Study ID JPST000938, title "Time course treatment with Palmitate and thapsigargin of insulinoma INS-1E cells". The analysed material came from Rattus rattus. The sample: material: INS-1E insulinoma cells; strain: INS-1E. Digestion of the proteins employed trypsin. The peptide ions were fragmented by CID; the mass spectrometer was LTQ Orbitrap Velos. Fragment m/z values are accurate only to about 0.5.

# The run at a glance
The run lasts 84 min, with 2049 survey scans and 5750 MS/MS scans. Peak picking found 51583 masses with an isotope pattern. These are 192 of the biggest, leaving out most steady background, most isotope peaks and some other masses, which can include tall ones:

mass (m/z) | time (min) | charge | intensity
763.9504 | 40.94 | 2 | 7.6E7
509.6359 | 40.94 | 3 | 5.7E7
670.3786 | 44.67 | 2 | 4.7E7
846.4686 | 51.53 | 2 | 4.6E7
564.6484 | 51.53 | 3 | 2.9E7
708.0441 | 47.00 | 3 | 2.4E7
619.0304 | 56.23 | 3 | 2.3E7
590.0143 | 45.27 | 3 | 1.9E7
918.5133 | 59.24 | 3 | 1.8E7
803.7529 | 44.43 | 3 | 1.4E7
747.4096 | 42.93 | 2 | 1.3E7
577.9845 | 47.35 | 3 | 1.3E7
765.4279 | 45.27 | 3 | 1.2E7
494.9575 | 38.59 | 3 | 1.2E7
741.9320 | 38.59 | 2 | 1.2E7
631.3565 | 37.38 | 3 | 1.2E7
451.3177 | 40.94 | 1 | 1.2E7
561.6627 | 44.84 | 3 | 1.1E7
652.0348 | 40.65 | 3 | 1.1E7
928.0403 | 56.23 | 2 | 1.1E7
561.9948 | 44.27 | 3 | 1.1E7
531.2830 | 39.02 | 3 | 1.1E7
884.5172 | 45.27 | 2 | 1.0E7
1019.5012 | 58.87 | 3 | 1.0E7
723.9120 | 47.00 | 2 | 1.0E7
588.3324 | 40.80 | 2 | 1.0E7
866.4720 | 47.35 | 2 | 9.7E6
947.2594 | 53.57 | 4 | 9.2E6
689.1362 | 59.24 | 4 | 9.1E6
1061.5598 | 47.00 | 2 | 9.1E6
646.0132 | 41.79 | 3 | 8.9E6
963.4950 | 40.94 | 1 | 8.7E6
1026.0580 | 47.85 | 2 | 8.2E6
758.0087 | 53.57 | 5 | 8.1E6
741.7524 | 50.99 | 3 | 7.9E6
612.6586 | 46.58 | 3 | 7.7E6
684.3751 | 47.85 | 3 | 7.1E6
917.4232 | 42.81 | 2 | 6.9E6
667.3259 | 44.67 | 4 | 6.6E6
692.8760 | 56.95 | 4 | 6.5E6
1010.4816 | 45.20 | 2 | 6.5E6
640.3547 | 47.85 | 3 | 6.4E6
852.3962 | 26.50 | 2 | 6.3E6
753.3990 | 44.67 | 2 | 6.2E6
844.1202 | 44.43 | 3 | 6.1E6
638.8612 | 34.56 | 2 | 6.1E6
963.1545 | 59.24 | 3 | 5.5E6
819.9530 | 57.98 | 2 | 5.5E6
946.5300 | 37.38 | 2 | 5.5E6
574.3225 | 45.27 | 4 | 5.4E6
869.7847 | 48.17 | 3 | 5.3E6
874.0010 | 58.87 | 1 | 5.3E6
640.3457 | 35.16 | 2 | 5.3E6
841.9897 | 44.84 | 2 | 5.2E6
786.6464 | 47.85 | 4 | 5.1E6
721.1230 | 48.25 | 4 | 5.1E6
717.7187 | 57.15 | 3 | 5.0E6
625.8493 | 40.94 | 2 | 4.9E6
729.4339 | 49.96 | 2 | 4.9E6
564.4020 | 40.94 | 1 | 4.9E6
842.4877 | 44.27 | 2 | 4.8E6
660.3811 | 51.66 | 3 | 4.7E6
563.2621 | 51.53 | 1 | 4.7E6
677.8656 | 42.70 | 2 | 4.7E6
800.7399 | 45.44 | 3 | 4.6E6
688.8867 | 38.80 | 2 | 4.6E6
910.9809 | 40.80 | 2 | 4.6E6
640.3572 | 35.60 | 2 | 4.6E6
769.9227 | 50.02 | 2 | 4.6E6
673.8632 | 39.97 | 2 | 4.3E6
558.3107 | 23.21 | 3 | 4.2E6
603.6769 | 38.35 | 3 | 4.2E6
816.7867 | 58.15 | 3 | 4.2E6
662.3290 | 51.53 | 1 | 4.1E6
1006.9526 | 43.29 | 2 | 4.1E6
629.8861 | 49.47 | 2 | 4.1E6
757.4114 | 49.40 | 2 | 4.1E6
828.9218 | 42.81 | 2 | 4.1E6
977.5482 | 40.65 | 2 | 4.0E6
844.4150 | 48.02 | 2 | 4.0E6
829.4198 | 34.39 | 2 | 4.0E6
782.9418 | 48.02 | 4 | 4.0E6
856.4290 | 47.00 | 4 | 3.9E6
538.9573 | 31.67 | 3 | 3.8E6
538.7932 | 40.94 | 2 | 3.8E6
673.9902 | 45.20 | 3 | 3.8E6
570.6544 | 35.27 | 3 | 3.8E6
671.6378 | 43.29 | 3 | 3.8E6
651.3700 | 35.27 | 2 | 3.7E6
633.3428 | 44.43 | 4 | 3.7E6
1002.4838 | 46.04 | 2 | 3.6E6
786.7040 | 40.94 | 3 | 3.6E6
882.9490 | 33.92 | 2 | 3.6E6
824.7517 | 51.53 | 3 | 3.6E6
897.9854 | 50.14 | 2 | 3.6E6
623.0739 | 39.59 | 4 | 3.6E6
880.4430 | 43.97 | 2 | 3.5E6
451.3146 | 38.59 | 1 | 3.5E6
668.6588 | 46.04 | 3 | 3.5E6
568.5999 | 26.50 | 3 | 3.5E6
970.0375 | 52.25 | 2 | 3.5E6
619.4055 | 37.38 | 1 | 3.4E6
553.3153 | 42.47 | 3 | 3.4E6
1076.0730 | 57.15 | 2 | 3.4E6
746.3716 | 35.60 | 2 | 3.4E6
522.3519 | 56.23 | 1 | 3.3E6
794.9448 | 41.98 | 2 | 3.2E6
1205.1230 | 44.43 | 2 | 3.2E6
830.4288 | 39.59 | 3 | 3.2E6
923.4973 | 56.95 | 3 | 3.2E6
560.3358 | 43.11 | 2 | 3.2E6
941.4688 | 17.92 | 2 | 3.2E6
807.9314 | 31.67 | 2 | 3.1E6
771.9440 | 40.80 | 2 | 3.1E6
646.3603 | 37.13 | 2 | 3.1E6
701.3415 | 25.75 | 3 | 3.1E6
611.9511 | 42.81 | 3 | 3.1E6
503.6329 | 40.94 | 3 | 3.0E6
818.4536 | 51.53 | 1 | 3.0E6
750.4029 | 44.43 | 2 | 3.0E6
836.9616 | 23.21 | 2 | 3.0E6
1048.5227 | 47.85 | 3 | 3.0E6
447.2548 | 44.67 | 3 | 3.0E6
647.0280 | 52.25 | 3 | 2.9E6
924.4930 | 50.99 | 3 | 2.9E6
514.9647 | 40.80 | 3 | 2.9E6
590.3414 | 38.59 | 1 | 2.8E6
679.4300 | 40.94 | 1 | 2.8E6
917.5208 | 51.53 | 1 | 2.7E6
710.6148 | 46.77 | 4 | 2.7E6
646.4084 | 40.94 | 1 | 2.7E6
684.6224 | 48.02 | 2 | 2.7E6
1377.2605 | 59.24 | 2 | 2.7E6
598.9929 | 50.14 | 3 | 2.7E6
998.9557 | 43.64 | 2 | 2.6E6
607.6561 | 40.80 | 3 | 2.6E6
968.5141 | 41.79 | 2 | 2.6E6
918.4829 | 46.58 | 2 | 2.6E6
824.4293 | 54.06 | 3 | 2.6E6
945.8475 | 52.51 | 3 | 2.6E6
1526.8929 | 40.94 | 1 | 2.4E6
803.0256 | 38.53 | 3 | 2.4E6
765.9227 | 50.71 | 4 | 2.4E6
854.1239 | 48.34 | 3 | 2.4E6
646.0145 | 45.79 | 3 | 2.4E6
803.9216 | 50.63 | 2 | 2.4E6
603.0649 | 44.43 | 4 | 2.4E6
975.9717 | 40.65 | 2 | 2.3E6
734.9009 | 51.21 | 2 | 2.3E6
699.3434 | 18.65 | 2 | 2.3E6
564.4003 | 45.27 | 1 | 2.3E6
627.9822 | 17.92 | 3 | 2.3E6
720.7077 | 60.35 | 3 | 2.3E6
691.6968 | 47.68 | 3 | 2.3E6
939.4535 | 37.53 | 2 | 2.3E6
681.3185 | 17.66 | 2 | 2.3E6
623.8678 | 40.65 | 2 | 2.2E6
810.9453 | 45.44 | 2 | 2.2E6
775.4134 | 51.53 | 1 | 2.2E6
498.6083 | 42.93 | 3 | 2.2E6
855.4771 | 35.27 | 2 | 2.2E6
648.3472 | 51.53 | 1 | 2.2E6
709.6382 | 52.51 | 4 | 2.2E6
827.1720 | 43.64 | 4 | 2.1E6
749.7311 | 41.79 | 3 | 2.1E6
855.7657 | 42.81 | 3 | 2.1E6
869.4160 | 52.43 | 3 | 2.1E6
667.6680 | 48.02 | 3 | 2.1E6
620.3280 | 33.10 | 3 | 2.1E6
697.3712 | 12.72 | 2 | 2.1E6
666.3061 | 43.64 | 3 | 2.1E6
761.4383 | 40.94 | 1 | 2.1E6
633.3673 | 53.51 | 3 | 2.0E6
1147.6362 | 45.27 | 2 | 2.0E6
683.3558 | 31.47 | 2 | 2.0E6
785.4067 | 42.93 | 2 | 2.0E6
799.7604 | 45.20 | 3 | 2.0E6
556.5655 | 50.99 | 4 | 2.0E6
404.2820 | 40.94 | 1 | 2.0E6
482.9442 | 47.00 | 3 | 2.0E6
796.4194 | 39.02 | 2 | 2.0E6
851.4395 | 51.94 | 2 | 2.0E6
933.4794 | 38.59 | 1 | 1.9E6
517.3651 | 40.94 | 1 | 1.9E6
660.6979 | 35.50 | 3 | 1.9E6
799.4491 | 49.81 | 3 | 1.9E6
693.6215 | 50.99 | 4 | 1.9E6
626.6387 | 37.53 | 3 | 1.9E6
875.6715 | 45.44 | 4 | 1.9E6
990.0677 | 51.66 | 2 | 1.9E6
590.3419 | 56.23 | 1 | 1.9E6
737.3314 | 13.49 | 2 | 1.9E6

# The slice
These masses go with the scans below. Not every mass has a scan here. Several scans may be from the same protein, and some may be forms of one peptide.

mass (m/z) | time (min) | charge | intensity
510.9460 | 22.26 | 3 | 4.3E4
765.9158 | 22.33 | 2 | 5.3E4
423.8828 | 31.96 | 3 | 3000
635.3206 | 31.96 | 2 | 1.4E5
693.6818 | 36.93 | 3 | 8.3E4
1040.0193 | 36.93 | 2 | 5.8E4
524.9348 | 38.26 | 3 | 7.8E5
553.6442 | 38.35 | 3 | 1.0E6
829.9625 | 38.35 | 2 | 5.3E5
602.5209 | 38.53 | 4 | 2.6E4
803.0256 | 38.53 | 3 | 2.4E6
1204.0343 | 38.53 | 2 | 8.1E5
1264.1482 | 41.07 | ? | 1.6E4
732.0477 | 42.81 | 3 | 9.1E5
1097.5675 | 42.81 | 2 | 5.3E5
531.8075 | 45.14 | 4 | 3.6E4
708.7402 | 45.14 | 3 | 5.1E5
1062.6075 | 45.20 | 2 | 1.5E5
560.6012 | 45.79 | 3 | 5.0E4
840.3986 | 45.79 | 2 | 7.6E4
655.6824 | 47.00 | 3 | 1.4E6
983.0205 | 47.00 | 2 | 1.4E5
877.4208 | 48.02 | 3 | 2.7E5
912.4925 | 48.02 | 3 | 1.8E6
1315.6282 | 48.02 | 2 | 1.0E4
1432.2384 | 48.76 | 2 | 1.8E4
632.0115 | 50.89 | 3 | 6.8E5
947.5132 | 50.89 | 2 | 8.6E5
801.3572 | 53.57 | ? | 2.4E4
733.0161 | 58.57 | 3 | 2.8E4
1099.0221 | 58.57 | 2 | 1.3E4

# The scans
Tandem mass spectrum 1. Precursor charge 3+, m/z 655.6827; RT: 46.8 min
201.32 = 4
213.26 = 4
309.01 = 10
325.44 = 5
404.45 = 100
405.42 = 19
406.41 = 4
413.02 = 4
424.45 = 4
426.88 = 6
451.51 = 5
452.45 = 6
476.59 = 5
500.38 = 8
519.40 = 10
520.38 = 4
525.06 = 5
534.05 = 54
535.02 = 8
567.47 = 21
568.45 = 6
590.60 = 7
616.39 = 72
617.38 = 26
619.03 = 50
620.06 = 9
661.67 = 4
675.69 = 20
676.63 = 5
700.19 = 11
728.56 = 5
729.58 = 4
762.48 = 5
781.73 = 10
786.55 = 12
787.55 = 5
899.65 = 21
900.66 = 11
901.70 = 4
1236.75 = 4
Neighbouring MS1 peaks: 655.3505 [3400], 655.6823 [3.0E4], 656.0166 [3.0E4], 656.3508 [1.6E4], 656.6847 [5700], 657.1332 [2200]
Assigned peaks:
* 309.01 = y6^2
* 404.45 = y4
* 405.42 = y4 isotope
* 424.45 = a1
* 426.88 = b4^2
* 452.45 = b1
* 476.59 = b5^2
* 519.40 = y5
* 520.38 = y5 isotope
* 534.05 = b6^2
* 567.47 = b2
* 568.45 = b2 isotope
* 590.60 = b7^2
* 616.39 = y6
* 617.38 = y6 isotope
* 619.03 = b8^2
* 675.69 = b9^2
* 700.19 = y13^2
* 781.73 = b11^2
* 786.55 = y8
* 787.55 = y8 isotope
* 899.65 = y9
* 900.66 = y9 isotope
* 1236.75 = b8
Leading candidate: (itraq8)-FDREVDIGIPDATGR
How sure: high, 99%
Runners-up: none found
From: Transitional endoplasmic reticulum ATPase (Vcp, P46462, Rattus norvegicus)

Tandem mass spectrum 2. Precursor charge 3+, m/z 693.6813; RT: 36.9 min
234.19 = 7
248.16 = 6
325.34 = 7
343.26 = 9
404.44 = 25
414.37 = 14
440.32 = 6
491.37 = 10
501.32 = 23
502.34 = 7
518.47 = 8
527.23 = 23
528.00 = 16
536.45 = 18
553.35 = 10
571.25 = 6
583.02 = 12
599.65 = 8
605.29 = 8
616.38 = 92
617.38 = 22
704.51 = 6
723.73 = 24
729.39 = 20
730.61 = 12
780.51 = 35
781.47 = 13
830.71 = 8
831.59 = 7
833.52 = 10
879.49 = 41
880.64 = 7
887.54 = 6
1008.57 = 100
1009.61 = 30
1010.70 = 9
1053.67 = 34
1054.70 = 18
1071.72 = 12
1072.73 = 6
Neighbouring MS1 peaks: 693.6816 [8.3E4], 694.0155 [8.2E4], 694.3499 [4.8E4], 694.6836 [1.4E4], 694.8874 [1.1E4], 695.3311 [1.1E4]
Assigned peaks:
* 404.44 = b1
* 414.37 = y4
* 440.32 = b5^2
* 491.37 = b2
* 501.32 = y5
* 502.34 = y5 isotope
* 536.45 = y11^2
* 553.35 = b7^2
* 616.38 = y6
* 617.38 = y6 isotope
* 723.73 = b11-18^2
* 729.39 = y7
* 780.51 = b4
* 781.47 = b4 isotope
* 833.52 = b13^2
* 879.49 = b5
* 880.64 = b5 isotope
* 887.54 = y9
* 1008.57 = b6
* 1009.61 = b6 isotope
* 1071.72 = y11
* 1072.73 = y11 isotope
Leading candidate: (itraq8)-VSC(cam)EVEPSGTIDSPAAR
How sure: high, 99%
Runners-up: none found
From: RAB2, member RAS oncogene family-like (Ralgdsl2, A0ABZ3NN63, Rattus norvegicus)

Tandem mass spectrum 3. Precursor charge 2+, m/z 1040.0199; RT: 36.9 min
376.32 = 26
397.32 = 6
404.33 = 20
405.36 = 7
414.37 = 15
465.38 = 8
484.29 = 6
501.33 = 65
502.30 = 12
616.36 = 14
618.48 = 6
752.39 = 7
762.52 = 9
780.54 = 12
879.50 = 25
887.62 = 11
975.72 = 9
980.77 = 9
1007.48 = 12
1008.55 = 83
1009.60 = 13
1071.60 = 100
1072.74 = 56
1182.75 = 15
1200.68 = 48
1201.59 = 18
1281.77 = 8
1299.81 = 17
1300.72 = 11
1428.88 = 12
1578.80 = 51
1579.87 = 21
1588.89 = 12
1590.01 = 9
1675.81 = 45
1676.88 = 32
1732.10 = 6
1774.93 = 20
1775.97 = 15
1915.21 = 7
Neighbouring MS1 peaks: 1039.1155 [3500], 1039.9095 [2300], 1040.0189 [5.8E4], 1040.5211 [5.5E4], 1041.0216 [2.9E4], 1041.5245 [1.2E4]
The same neutral mass as scan 2, in a different charge state and at about the same time. The peaks in common include that scan's b4, b5, b6, y4, y5, y6, y9 and y11.
Assigned peaks:
* 376.32 = a1
* 397.32 = y4-17
* 404.33 = b1
* 405.36 = b1 isotope
* 414.37 = y4
* 484.29 = y5-17
* 501.33 = y5
* 502.30 = y5 isotope
* 616.36 = y6
* 752.39 = a4
* 762.52 = b4-18
* 780.54 = b4
* 879.50 = b5
* 887.62 = y9
* 1008.55 = b6
* 1009.60 = b6 isotope
* 1071.60 = y11
* 1072.74 = y11 isotope
* 1200.68 = y12
* 1201.59 = y12 isotope
* 1281.77 = y13-18
* 1299.81 = y13
* 1300.72 = y13 isotope
* 1428.88 = y14
* 1578.80 = b12
* 1579.87 = b12 isotope
* 1588.89 = y15
* 1590.01 = y15 isotope
* 1675.81 = y16
* 1676.88 = y16 isotope
Leading candidate: (itraq8)-VSC(cam)EVEPSGTIDSPAAR
How sure: high, 99%
Runners-up: none found
From: RAB2, member RAS oncogene family-like (Ralgdsl2, A0ABZ3NN63, Rattus norvegicus)

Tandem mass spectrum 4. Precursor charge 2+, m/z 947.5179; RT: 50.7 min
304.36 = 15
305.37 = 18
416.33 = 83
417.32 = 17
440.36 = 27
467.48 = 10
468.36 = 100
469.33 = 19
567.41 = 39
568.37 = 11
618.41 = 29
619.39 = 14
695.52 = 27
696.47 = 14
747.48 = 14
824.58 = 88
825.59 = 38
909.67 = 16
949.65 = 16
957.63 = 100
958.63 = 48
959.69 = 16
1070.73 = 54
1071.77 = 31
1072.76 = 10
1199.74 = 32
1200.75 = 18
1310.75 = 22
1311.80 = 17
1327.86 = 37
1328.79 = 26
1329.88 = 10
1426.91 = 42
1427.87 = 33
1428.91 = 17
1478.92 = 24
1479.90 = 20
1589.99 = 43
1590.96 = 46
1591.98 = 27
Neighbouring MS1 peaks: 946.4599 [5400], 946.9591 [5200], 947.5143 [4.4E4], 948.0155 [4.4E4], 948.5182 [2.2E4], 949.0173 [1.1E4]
Assigned peaks:
* 416.33 = y4
* 417.32 = y4 isotope
* 440.36 = a1
* 468.36 = b1
* 469.33 = b1 isotope
* 567.41 = b2
* 568.37 = b2 isotope
* 618.41 = y6
* 619.39 = y6 isotope
* 695.52 = b3
* 696.47 = b3 isotope
* 747.48 = y7
* 824.58 = b4
* 825.59 = b4 isotope
* 909.67 = a5
* 957.63 = y9
* 958.63 = y9 isotope
* 1070.73 = y10
* 1071.77 = y10 isotope
* 1199.74 = y11
* 1200.75 = y11 isotope
* 1310.75 = y12-17
* 1311.80 = y12-17 isotope
* 1327.86 = y12
* 1328.79 = y12 isotope
* 1426.91 = y13
* 1427.87 = y13 isotope
* 1478.92 = b10
* 1479.90 = b10 isotope
Leading candidate: (itraq8)-YVQELPLESDGALR
How sure: high, 99%
Runners-up: none found
From: von Willebrand factor A domain-containing protein 5A (Vwa5a, Q75WE7, Rattus norvegicus)

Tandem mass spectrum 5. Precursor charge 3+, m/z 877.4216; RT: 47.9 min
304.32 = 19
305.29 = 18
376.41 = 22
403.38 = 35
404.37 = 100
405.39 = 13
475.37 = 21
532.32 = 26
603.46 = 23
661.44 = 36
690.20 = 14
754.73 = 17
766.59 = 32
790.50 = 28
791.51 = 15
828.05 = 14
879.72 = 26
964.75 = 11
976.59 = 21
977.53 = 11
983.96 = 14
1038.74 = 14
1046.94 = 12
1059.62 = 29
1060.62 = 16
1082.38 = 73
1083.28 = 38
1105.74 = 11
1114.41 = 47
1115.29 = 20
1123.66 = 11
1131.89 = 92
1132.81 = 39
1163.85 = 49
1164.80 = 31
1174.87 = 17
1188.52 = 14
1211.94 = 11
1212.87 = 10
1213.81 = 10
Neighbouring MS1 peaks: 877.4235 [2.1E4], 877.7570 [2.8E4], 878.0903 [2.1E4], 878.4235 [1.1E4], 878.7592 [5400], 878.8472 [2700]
Assigned peaks:
* 304.32 = y2
* 376.41 = a1
* 403.38 = y3
* 404.37 = b1
* 405.39 = b1 isotope
* 475.37 = b2
* 532.32 = y4
* 603.46 = b3
* 661.44 = y5
* 690.20 = b9^2
* 754.73 = b10^2
* 766.59 = b4
* 790.50 = y6
* 791.51 = y6 isotope
* 828.05 = b11^2
* 964.75 = b6
* 976.59 = y8
* 977.53 = y8 isotope
* 1114.41 = y18^2
* 1123.66 = y9
Leading candidate: (itraq8)-VAQYVVREEEM(ox)GEEEEVER
How sure: high, 99%
Runners-up: none found
From: Chromodomain-helicase-DNA-binding protein 4 (Chd4, E9PU01, Rattus norvegicus)

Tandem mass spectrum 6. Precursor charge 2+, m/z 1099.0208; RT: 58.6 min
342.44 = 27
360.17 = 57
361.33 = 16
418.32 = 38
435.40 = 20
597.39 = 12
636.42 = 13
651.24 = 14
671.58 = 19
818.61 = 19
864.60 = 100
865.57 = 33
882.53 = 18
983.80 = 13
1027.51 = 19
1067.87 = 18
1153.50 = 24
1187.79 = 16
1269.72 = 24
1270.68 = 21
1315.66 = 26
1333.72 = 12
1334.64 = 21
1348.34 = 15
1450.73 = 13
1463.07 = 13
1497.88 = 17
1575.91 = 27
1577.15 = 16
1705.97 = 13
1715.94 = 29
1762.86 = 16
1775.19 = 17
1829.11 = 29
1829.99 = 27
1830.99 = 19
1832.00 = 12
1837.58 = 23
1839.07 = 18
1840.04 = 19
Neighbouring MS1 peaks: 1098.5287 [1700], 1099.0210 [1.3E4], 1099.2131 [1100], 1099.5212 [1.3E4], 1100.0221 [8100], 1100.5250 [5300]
Assigned peaks:
* 360.17 = y3
* 361.33 = y3 isotope
* 418.32 = b1
* 636.42 = b2
* 864.60 = b4
* 865.57 = b4 isotope
* 882.53 = y7
* 1027.51 = b5
* 1153.50 = y9-17
* 1187.79 = b6
* 1315.66 = b7
* 1333.72 = y10
* 1575.91 = b9
* 1762.86 = y13-17
Leading candidate: (itraq8)-LW(diox)LDYC(cam)QFLM(ox)DQGR
How sure: fairly high, 90%
Runners-up: none found
From: Pre-mRNA-splicing factor SYF1 (Xab2, Q99PK0, Rattus norvegicus)

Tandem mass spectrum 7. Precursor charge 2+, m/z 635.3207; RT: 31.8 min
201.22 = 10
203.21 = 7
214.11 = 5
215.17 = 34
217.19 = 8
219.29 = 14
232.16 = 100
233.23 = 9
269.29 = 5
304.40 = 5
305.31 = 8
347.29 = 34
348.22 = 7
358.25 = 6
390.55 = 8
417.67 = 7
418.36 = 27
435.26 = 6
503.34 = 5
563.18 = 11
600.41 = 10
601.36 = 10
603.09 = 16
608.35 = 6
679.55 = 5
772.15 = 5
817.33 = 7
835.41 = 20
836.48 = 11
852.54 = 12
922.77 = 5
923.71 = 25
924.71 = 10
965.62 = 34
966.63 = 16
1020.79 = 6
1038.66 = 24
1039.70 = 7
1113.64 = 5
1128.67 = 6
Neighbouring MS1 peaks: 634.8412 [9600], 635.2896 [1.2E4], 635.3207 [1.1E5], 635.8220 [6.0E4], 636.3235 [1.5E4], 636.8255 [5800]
Assigned peaks:
* 214.11 = y2-18
* 215.17 = y2-17
* 232.16 = y2
* 347.29 = y3
* 390.55 = a1
* 418.36 = b1
* 563.18 = y5
* 608.35 = a2
* 679.55 = a3
* 835.41 = y7-17
* 836.48 = y7-17 isotope
* 852.54 = y7
* 923.71 = b5
* 924.71 = b5 isotope
* 1020.79 = b6-18
* 1038.66 = b6
* 1039.70 = b6 isotope
Leading candidate: (itraq8)-IW(diox)ATDDGR
How sure: fairly high, 85%
Runners-up: something else, very low, 15%
From: Pleckstrin homology domain interacting protein (Phip, F1M3B3, Rattus norvegicus)

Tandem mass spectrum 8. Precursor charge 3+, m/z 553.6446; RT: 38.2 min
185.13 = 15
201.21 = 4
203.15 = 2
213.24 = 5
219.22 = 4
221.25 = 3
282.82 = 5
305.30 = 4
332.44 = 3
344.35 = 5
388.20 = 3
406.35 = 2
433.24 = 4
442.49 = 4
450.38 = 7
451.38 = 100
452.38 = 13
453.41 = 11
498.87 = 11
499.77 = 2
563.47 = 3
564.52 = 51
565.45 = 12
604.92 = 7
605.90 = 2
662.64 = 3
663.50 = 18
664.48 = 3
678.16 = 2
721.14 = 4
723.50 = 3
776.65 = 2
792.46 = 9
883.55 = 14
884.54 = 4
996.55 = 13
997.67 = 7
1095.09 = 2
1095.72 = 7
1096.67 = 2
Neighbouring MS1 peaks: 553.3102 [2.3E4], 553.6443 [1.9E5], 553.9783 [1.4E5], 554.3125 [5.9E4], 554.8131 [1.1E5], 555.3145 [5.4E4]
Assigned peaks:
* 282.82 = y2^2
* 332.44 = y3^2
* 406.35 = b1
* 433.24 = b5-18^2
* 442.49 = b5^2
* 451.38 = y1
* 452.38 = y1 isotope
* 498.87 = b6^2
* 564.52 = y2
* 565.45 = y2 isotope
* 604.92 = b8^2
* 663.50 = y3
* 664.48 = y3 isotope
* 723.50 = b4
* 776.65 = y4
* 883.55 = b5
* 884.54 = b5 isotope
* 996.55 = b6
* 997.67 = b6 isotope
* 1095.72 = b7
* 1096.67 = b7 isotope
Leading candidate: (itraq8)-TDDSC(cam)IVLK(itraq8)
How sure: high, 99%
Runners-up: none found
From: Armadillo repeat-containing protein 8 (Armc8, F1M943, Rattus norvegicus)

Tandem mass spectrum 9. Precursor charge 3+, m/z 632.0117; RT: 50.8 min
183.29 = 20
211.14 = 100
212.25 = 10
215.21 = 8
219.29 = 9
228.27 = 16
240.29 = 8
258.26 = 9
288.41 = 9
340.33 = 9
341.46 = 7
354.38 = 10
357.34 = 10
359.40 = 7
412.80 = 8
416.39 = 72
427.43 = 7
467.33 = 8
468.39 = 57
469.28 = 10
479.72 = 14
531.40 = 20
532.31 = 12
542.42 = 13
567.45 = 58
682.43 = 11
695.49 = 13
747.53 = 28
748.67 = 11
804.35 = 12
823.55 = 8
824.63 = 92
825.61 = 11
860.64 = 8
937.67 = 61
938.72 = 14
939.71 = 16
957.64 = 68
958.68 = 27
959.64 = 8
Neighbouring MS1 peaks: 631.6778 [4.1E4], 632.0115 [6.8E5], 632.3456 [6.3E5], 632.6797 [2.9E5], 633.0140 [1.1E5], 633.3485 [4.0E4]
Same neutral mass as scan 4, in a different charge state and at about the same time. Shared peaks include scan 4's b1, b2, b3, b4, y4, y7 and y9.
Assigned peaks:
* 288.41 = y2
* 359.40 = y3
* 412.80 = b4^2
* 416.39 = y4
* 468.39 = b1
* 469.28 = b1 isotope
* 479.72 = y9^2
* 531.40 = y5
* 567.45 = b2
* 682.43 = b9^2
* 695.49 = b3
* 747.53 = y7
* 748.67 = y7 isotope
* 804.35 = b12^2
* 824.63 = b4
* 825.61 = b4 isotope
* 860.64 = y8 or b13^2
* 937.67 = b5
* 938.72 = b5 isotope
* 957.64 = y9
* 958.68 = y9 isotope
Leading candidate: (itraq8)-YVQELPLESDGALR
How sure: high, 99%
Runners-up: none found
From: von Willebrand factor A domain-containing protein 5A (Vwa5a, Q75WE7, Rattus norvegicus)

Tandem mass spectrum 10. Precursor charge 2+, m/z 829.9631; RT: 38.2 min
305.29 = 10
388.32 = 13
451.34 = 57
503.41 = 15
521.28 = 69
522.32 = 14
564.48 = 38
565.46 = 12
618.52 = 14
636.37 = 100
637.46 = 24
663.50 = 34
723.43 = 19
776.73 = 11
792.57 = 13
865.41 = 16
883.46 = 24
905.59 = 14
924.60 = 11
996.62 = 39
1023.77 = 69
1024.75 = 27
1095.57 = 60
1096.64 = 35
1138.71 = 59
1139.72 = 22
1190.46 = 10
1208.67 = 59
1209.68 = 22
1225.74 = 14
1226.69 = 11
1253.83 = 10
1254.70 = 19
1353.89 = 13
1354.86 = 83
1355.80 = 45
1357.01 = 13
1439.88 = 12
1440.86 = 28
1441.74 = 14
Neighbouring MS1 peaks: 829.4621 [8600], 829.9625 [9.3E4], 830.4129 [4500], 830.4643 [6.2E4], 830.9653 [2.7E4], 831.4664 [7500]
Same neutral mass as scan 8, in a different charge state and at about the same time. Recurring here: that scan's b4, b5, b6, b7, y1, y2, y3 and y4.
Assigned peaks:
* 451.34 = y1
* 503.41 = b2-18 or y6-18^2
* 521.28 = b2
* 522.32 = b2 isotope
* 564.48 = y2
* 565.46 = y2 isotope
* 618.52 = y8-18^2 or b3-18
* 636.37 = b3
* 637.46 = b3 isotope
* 663.50 = y3
* 723.43 = b4
* 776.73 = y4
* 865.41 = b5-18
* 883.46 = b5
* 996.62 = b6
* 1023.77 = y6
* 1024.75 = y6 isotope
* 1095.57 = b7
* 1096.64 = b7 isotope
* 1138.71 = y7
* 1139.72 = y7 isotope
* 1208.67 = b8
* 1209.68 = b8 isotope
* 1253.83 = y8
Leading candidate: (itraq8)-TDDSC(cam)IVLK(itraq8)
How sure: high, 99%
Runners-up: none found
From: Armadillo repeat-containing protein 8 (Armc8, F1M943, Rattus norvegicus)

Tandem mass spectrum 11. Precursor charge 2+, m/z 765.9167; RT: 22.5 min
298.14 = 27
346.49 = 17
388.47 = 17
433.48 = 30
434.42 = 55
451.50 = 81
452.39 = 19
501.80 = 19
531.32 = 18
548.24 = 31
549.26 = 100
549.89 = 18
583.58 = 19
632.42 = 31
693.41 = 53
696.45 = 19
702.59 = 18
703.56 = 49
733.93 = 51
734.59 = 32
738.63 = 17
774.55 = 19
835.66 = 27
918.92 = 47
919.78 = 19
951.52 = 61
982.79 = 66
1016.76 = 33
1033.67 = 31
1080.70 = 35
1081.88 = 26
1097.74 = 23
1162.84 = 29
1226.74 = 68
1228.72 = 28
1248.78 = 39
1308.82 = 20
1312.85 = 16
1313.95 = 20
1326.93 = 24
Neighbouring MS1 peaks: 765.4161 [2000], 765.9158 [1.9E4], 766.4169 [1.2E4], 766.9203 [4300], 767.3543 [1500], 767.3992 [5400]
Assigned peaks:
* 433.48 = y1-18
* 434.42 = b1
* 451.50 = y1
* 452.39 = y1 isotope
* 531.32 = b2-18
* 549.26 = y7^2 or b2
* 693.41 = y3
* 696.45 = b3
* 835.66 = y5
* 951.52 = b6
* 982.79 = y6
* 1080.70 = b7
* 1081.88 = b7 isotope
* 1097.74 = y7
Leading candidate: (itraq8)-EDM(ox)AALEK(itraq8)
How sure: high, 99%
Runners-up: none found
From: Tubulin alpha-1A chain (Tuba1a, P68370, Rattus norvegicus) (or a close relative)

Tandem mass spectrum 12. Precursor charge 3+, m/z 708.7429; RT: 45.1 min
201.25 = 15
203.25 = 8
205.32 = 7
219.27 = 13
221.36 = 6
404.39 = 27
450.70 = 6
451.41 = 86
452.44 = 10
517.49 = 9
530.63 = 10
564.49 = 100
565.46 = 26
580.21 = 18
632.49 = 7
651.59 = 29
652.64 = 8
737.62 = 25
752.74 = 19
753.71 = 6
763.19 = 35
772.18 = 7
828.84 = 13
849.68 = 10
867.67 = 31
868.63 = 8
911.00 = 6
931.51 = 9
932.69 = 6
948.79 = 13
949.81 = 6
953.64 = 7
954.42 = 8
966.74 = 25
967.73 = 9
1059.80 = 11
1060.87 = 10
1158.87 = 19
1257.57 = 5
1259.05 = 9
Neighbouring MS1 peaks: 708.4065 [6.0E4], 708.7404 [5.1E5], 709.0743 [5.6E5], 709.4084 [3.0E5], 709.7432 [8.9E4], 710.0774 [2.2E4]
Assigned peaks:
* 404.39 = b1
* 451.41 = y1
* 452.44 = y1 isotope
* 517.49 = b2
* 530.63 = b7^2
* 564.49 = y2
* 565.46 = y2 isotope
* 580.21 = b8^2
* 632.49 = b3
* 651.59 = y3
* 652.64 = y3 isotope
* 737.62 = b11^2
* 752.74 = y4
* 753.71 = y4 isotope
* 772.18 = b12-18^2
* 828.84 = b13-18^2
* 849.68 = y5-18
* 867.67 = y5
* 868.63 = y5 isotope
* 931.51 = b6
* 932.69 = b6 isotope
* 948.79 = y6-18
* 949.81 = y6-18 isotope
* 966.74 = y6
* 967.73 = y6 isotope
* 1059.80 = b7
* 1158.87 = b8
Leading candidate: (itraq8)-VLN(deam)GNQQVVDTSLK(itraq8)
How sure: fairly high, 95%
Runners-up: none found
From: Nuclear FMR1 interacting protein 2 (Nufip2, A0ABK0LC18, Rattus norvegicus)

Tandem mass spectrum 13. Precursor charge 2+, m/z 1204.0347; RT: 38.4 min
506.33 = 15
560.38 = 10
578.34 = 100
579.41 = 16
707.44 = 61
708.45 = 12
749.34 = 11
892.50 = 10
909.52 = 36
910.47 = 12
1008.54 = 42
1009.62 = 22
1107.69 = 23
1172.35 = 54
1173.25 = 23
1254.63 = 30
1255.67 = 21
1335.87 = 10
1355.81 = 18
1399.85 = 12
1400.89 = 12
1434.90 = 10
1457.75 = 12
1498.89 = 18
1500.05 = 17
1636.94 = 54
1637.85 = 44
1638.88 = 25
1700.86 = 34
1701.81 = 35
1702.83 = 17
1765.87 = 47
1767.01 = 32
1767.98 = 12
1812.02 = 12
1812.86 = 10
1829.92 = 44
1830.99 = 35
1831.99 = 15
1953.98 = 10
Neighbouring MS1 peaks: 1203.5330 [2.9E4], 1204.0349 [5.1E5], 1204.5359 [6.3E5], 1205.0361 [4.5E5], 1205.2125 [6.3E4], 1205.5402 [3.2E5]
Assigned peaks:
* 506.33 = y4
* 560.38 = b3-18
* 578.34 = b3
* 579.41 = b3 isotope
* 707.44 = b4
* 708.45 = b4 isotope
* 749.34 = y6
* 892.50 = y7-17
* 909.52 = y7
* 910.47 = y7 isotope
* 1008.54 = y8
* 1009.62 = y8 isotope
* 1107.69 = y9
* 1254.63 = y10
* 1255.67 = y10 isotope
* 1355.81 = y11
* 1399.85 = b10
* 1400.89 = b10 isotope
* 1498.89 = b11
* 1500.05 = b11 isotope
* 1700.86 = y14
* 1701.81 = y14 isotope
* 1829.92 = y15
* 1830.99 = y15 isotope
Leading candidate: (itraq8)-SADEPM(ox)TTFVVC(cam)NEC(cam)GNR
How sure: high, 99%
Runners-up: none found
From: Transcription elongation factor A protein 1 (Tcea1, Q4KLL0, Rattus norvegicus)

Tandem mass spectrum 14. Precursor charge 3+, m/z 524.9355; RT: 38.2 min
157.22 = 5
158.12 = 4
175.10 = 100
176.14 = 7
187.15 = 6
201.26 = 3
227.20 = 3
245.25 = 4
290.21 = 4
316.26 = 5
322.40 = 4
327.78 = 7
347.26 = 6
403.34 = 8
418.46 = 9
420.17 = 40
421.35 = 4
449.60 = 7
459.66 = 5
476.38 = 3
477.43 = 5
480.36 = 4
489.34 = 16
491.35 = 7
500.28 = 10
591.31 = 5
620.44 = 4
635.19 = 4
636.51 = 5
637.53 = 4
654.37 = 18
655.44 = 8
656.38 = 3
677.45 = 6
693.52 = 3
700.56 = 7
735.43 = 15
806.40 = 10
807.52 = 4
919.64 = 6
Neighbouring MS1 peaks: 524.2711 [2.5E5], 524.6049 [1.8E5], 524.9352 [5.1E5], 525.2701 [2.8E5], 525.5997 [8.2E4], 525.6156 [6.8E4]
Assigned peaks:
* 157.22 = y1-18
* 175.10 = y1
* 290.21 = y2
* 327.78 = y5^2
* 403.34 = y3
* 420.17 = y7^2 or b1
* 477.43 = y8^2
* 491.35 = b2
* 500.28 = y4-17
* 620.44 = b3
* 654.37 = y5
* 655.44 = y5 isotope
* 735.43 = b4
* 806.40 = b5
* 807.52 = b5 isotope
* 919.64 = b6
Leading candidate: (itraq8)-DAEDALHNLDR
How sure: high, 99%
Runners-up: none found
From: Serine and arginine rich splicing factor 10 (Srsf10, A0A8I6A795, Rattus norvegicus)

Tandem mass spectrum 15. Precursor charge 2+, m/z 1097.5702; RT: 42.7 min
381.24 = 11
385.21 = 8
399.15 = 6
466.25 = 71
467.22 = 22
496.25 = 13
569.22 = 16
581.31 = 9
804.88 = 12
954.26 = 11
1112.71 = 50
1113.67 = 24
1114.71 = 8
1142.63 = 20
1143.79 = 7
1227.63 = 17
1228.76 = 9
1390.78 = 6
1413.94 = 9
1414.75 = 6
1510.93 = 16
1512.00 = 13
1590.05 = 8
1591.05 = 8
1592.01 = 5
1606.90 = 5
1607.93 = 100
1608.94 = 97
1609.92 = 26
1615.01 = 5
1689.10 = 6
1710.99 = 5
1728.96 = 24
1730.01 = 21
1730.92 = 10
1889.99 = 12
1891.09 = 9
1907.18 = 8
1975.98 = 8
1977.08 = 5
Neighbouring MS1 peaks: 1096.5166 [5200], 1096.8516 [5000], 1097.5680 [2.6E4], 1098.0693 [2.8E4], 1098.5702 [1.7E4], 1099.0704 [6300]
Assigned peaks:
* 385.21 = b4
* 466.25 = y4
* 467.22 = y4 isotope
* 569.22 = b6-18
* 581.31 = y5
* 804.88 = y12^2
* 954.26 = y15^2
* 1112.71 = y7
* 1113.67 = y7 isotope
* 1227.63 = y8
* 1228.76 = y8 isotope
* 1413.94 = y10
* 1414.75 = y10 isotope
* 1510.93 = y11
* 1512.00 = y11 isotope
* 1607.93 = y12
* 1608.94 = y12 isotope
* 1710.99 = b14-18
* 1728.96 = b14
* 1730.01 = b14 isotope
* 1889.99 = y15-17
* 1891.09 = y15-17 isotope
* 1907.18 = y15
Leading candidate: (ac)-SSAPTTPPSVDK(itraq8)VDGFSR
How sure: high, 99%
Runners-up: none found
From: Serine/threonine-protein phosphatase 2A 56 kDa regulatory subunit (Ppp2r5e, A0ABK0LBC2, Rattus norvegicus)

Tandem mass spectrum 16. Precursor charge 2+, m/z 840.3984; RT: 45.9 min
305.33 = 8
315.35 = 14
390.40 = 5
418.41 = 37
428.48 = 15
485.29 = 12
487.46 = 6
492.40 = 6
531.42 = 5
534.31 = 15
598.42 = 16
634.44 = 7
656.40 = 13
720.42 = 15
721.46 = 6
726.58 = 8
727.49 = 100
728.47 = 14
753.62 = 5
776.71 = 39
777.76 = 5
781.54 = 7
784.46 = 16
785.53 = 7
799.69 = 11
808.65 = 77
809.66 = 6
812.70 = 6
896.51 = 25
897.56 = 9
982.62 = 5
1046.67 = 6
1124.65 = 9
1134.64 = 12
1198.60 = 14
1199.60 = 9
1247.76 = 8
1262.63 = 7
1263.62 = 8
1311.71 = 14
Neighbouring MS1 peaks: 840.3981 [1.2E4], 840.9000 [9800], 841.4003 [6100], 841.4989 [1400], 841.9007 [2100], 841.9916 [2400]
Assigned peaks:
* 305.33 = y2-17
* 390.40 = a1
* 418.41 = b1
* 487.46 = b2-18
* 634.44 = b3
* 753.62 = a4
* 781.54 = b4
* 784.46 = y6
* 785.53 = y6 isotope
* 896.51 = b5
* 897.56 = b5 isotope
* 1046.67 = y8
* 1124.65 = b7
* 1262.63 = y10
Leading candidate: (itraq8)-LSEFDVEM(ox)SM(ox)R
How sure: high, 99%
Runners-up: none found
From: Thimet oligopeptidase (Thop1, P24155, Rattus norvegicus)

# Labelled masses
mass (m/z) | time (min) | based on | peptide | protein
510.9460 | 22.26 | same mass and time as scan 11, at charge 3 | (itraq8)-EDM(ox)AALEK(itraq8) | Tuba1a (or a close relative)
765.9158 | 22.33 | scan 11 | (itraq8)-EDM(ox)AALEK(itraq8) | Tuba1a (or a close relative)
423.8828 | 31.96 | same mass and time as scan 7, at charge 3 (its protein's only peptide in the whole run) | (itraq8)-IW(diox)ATDDGR | Phip (rests on one peptide)
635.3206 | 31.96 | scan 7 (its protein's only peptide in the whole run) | (itraq8)-IW(diox)ATDDGR | Phip (rests on one peptide)
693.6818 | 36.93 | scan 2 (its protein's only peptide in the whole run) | (itraq8)-VSC(cam)EVEPSGTIDSPAAR | Ralgdsl2 (rests on one peptide)
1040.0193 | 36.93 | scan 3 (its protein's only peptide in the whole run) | (itraq8)-VSC(cam)EVEPSGTIDSPAAR | Ralgdsl2 (rests on one peptide)
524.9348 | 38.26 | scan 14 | (itraq8)-DAEDALHNLDR | Srsf10
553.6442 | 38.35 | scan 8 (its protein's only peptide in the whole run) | (itraq8)-TDDSC(cam)IVLK(itraq8) | Armc8 (rests on one peptide)
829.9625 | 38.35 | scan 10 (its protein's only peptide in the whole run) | (itraq8)-TDDSC(cam)IVLK(itraq8) | Armc8 (rests on one peptide)
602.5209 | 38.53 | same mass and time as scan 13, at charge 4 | (itraq8)-SADEPM(ox)TTFVVC(cam)NEC(cam)GNR | Tcea1
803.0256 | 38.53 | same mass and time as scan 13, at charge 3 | (itraq8)-SADEPM(ox)TTFVVC(cam)NEC(cam)GNR | Tcea1
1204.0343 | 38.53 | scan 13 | (itraq8)-SADEPM(ox)TTFVVC(cam)NEC(cam)GNR | Tcea1
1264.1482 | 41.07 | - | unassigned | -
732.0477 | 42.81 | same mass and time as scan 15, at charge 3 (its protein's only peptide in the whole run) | (ac)-SSAPTTPPSVDK(itraq8)VDGFSR | Ppp2r5e (rests on one peptide)
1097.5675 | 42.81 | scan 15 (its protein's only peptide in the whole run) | (ac)-SSAPTTPPSVDK(itraq8)VDGFSR | Ppp2r5e (rests on one peptide)
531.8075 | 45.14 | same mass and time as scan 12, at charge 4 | (itraq8)-VLN(deam)GNQQVVDTSLK(itraq8) | Nufip2
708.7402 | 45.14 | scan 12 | (itraq8)-VLN(deam)GNQQVVDTSLK(itraq8) | Nufip2
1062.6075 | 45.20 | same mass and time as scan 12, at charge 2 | (itraq8)-VLN(deam)GNQQVVDTSLK(itraq8) | Nufip2
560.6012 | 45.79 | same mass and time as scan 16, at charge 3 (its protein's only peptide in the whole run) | (itraq8)-LSEFDVEM(ox)SM(ox)R | Thop1 (rests on one peptide)
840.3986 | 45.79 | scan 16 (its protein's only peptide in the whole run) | (itraq8)-LSEFDVEM(ox)SM(ox)R | Thop1 (rests on one peptide)
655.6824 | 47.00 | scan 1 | (itraq8)-FDREVDIGIPDATGR | Vcp
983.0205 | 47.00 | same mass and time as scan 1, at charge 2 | (itraq8)-FDREVDIGIPDATGR | Vcp
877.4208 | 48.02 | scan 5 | (itraq8)-VAQYVVREEEM(ox)GEEEEVER | Chd4
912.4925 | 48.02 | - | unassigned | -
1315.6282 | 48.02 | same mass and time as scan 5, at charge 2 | (itraq8)-VAQYVVREEEM(ox)GEEEEVER | Chd4
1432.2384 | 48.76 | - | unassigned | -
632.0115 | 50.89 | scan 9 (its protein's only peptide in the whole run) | (itraq8)-YVQELPLESDGALR | Vwa5a (rests on one peptide)
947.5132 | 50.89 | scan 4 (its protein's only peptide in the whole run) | (itraq8)-YVQELPLESDGALR | Vwa5a (rests on one peptide)
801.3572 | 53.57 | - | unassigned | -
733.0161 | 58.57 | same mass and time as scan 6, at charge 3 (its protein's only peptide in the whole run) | (itraq8)-LW(diox)LDYC(cam)QFLM(ox)DQGR | Xab2 (rests on one peptide)
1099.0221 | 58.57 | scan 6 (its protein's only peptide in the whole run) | (itraq8)-LW(diox)LDYC(cam)QFLM(ox)DQGR | Xab2 (rests on one peptide)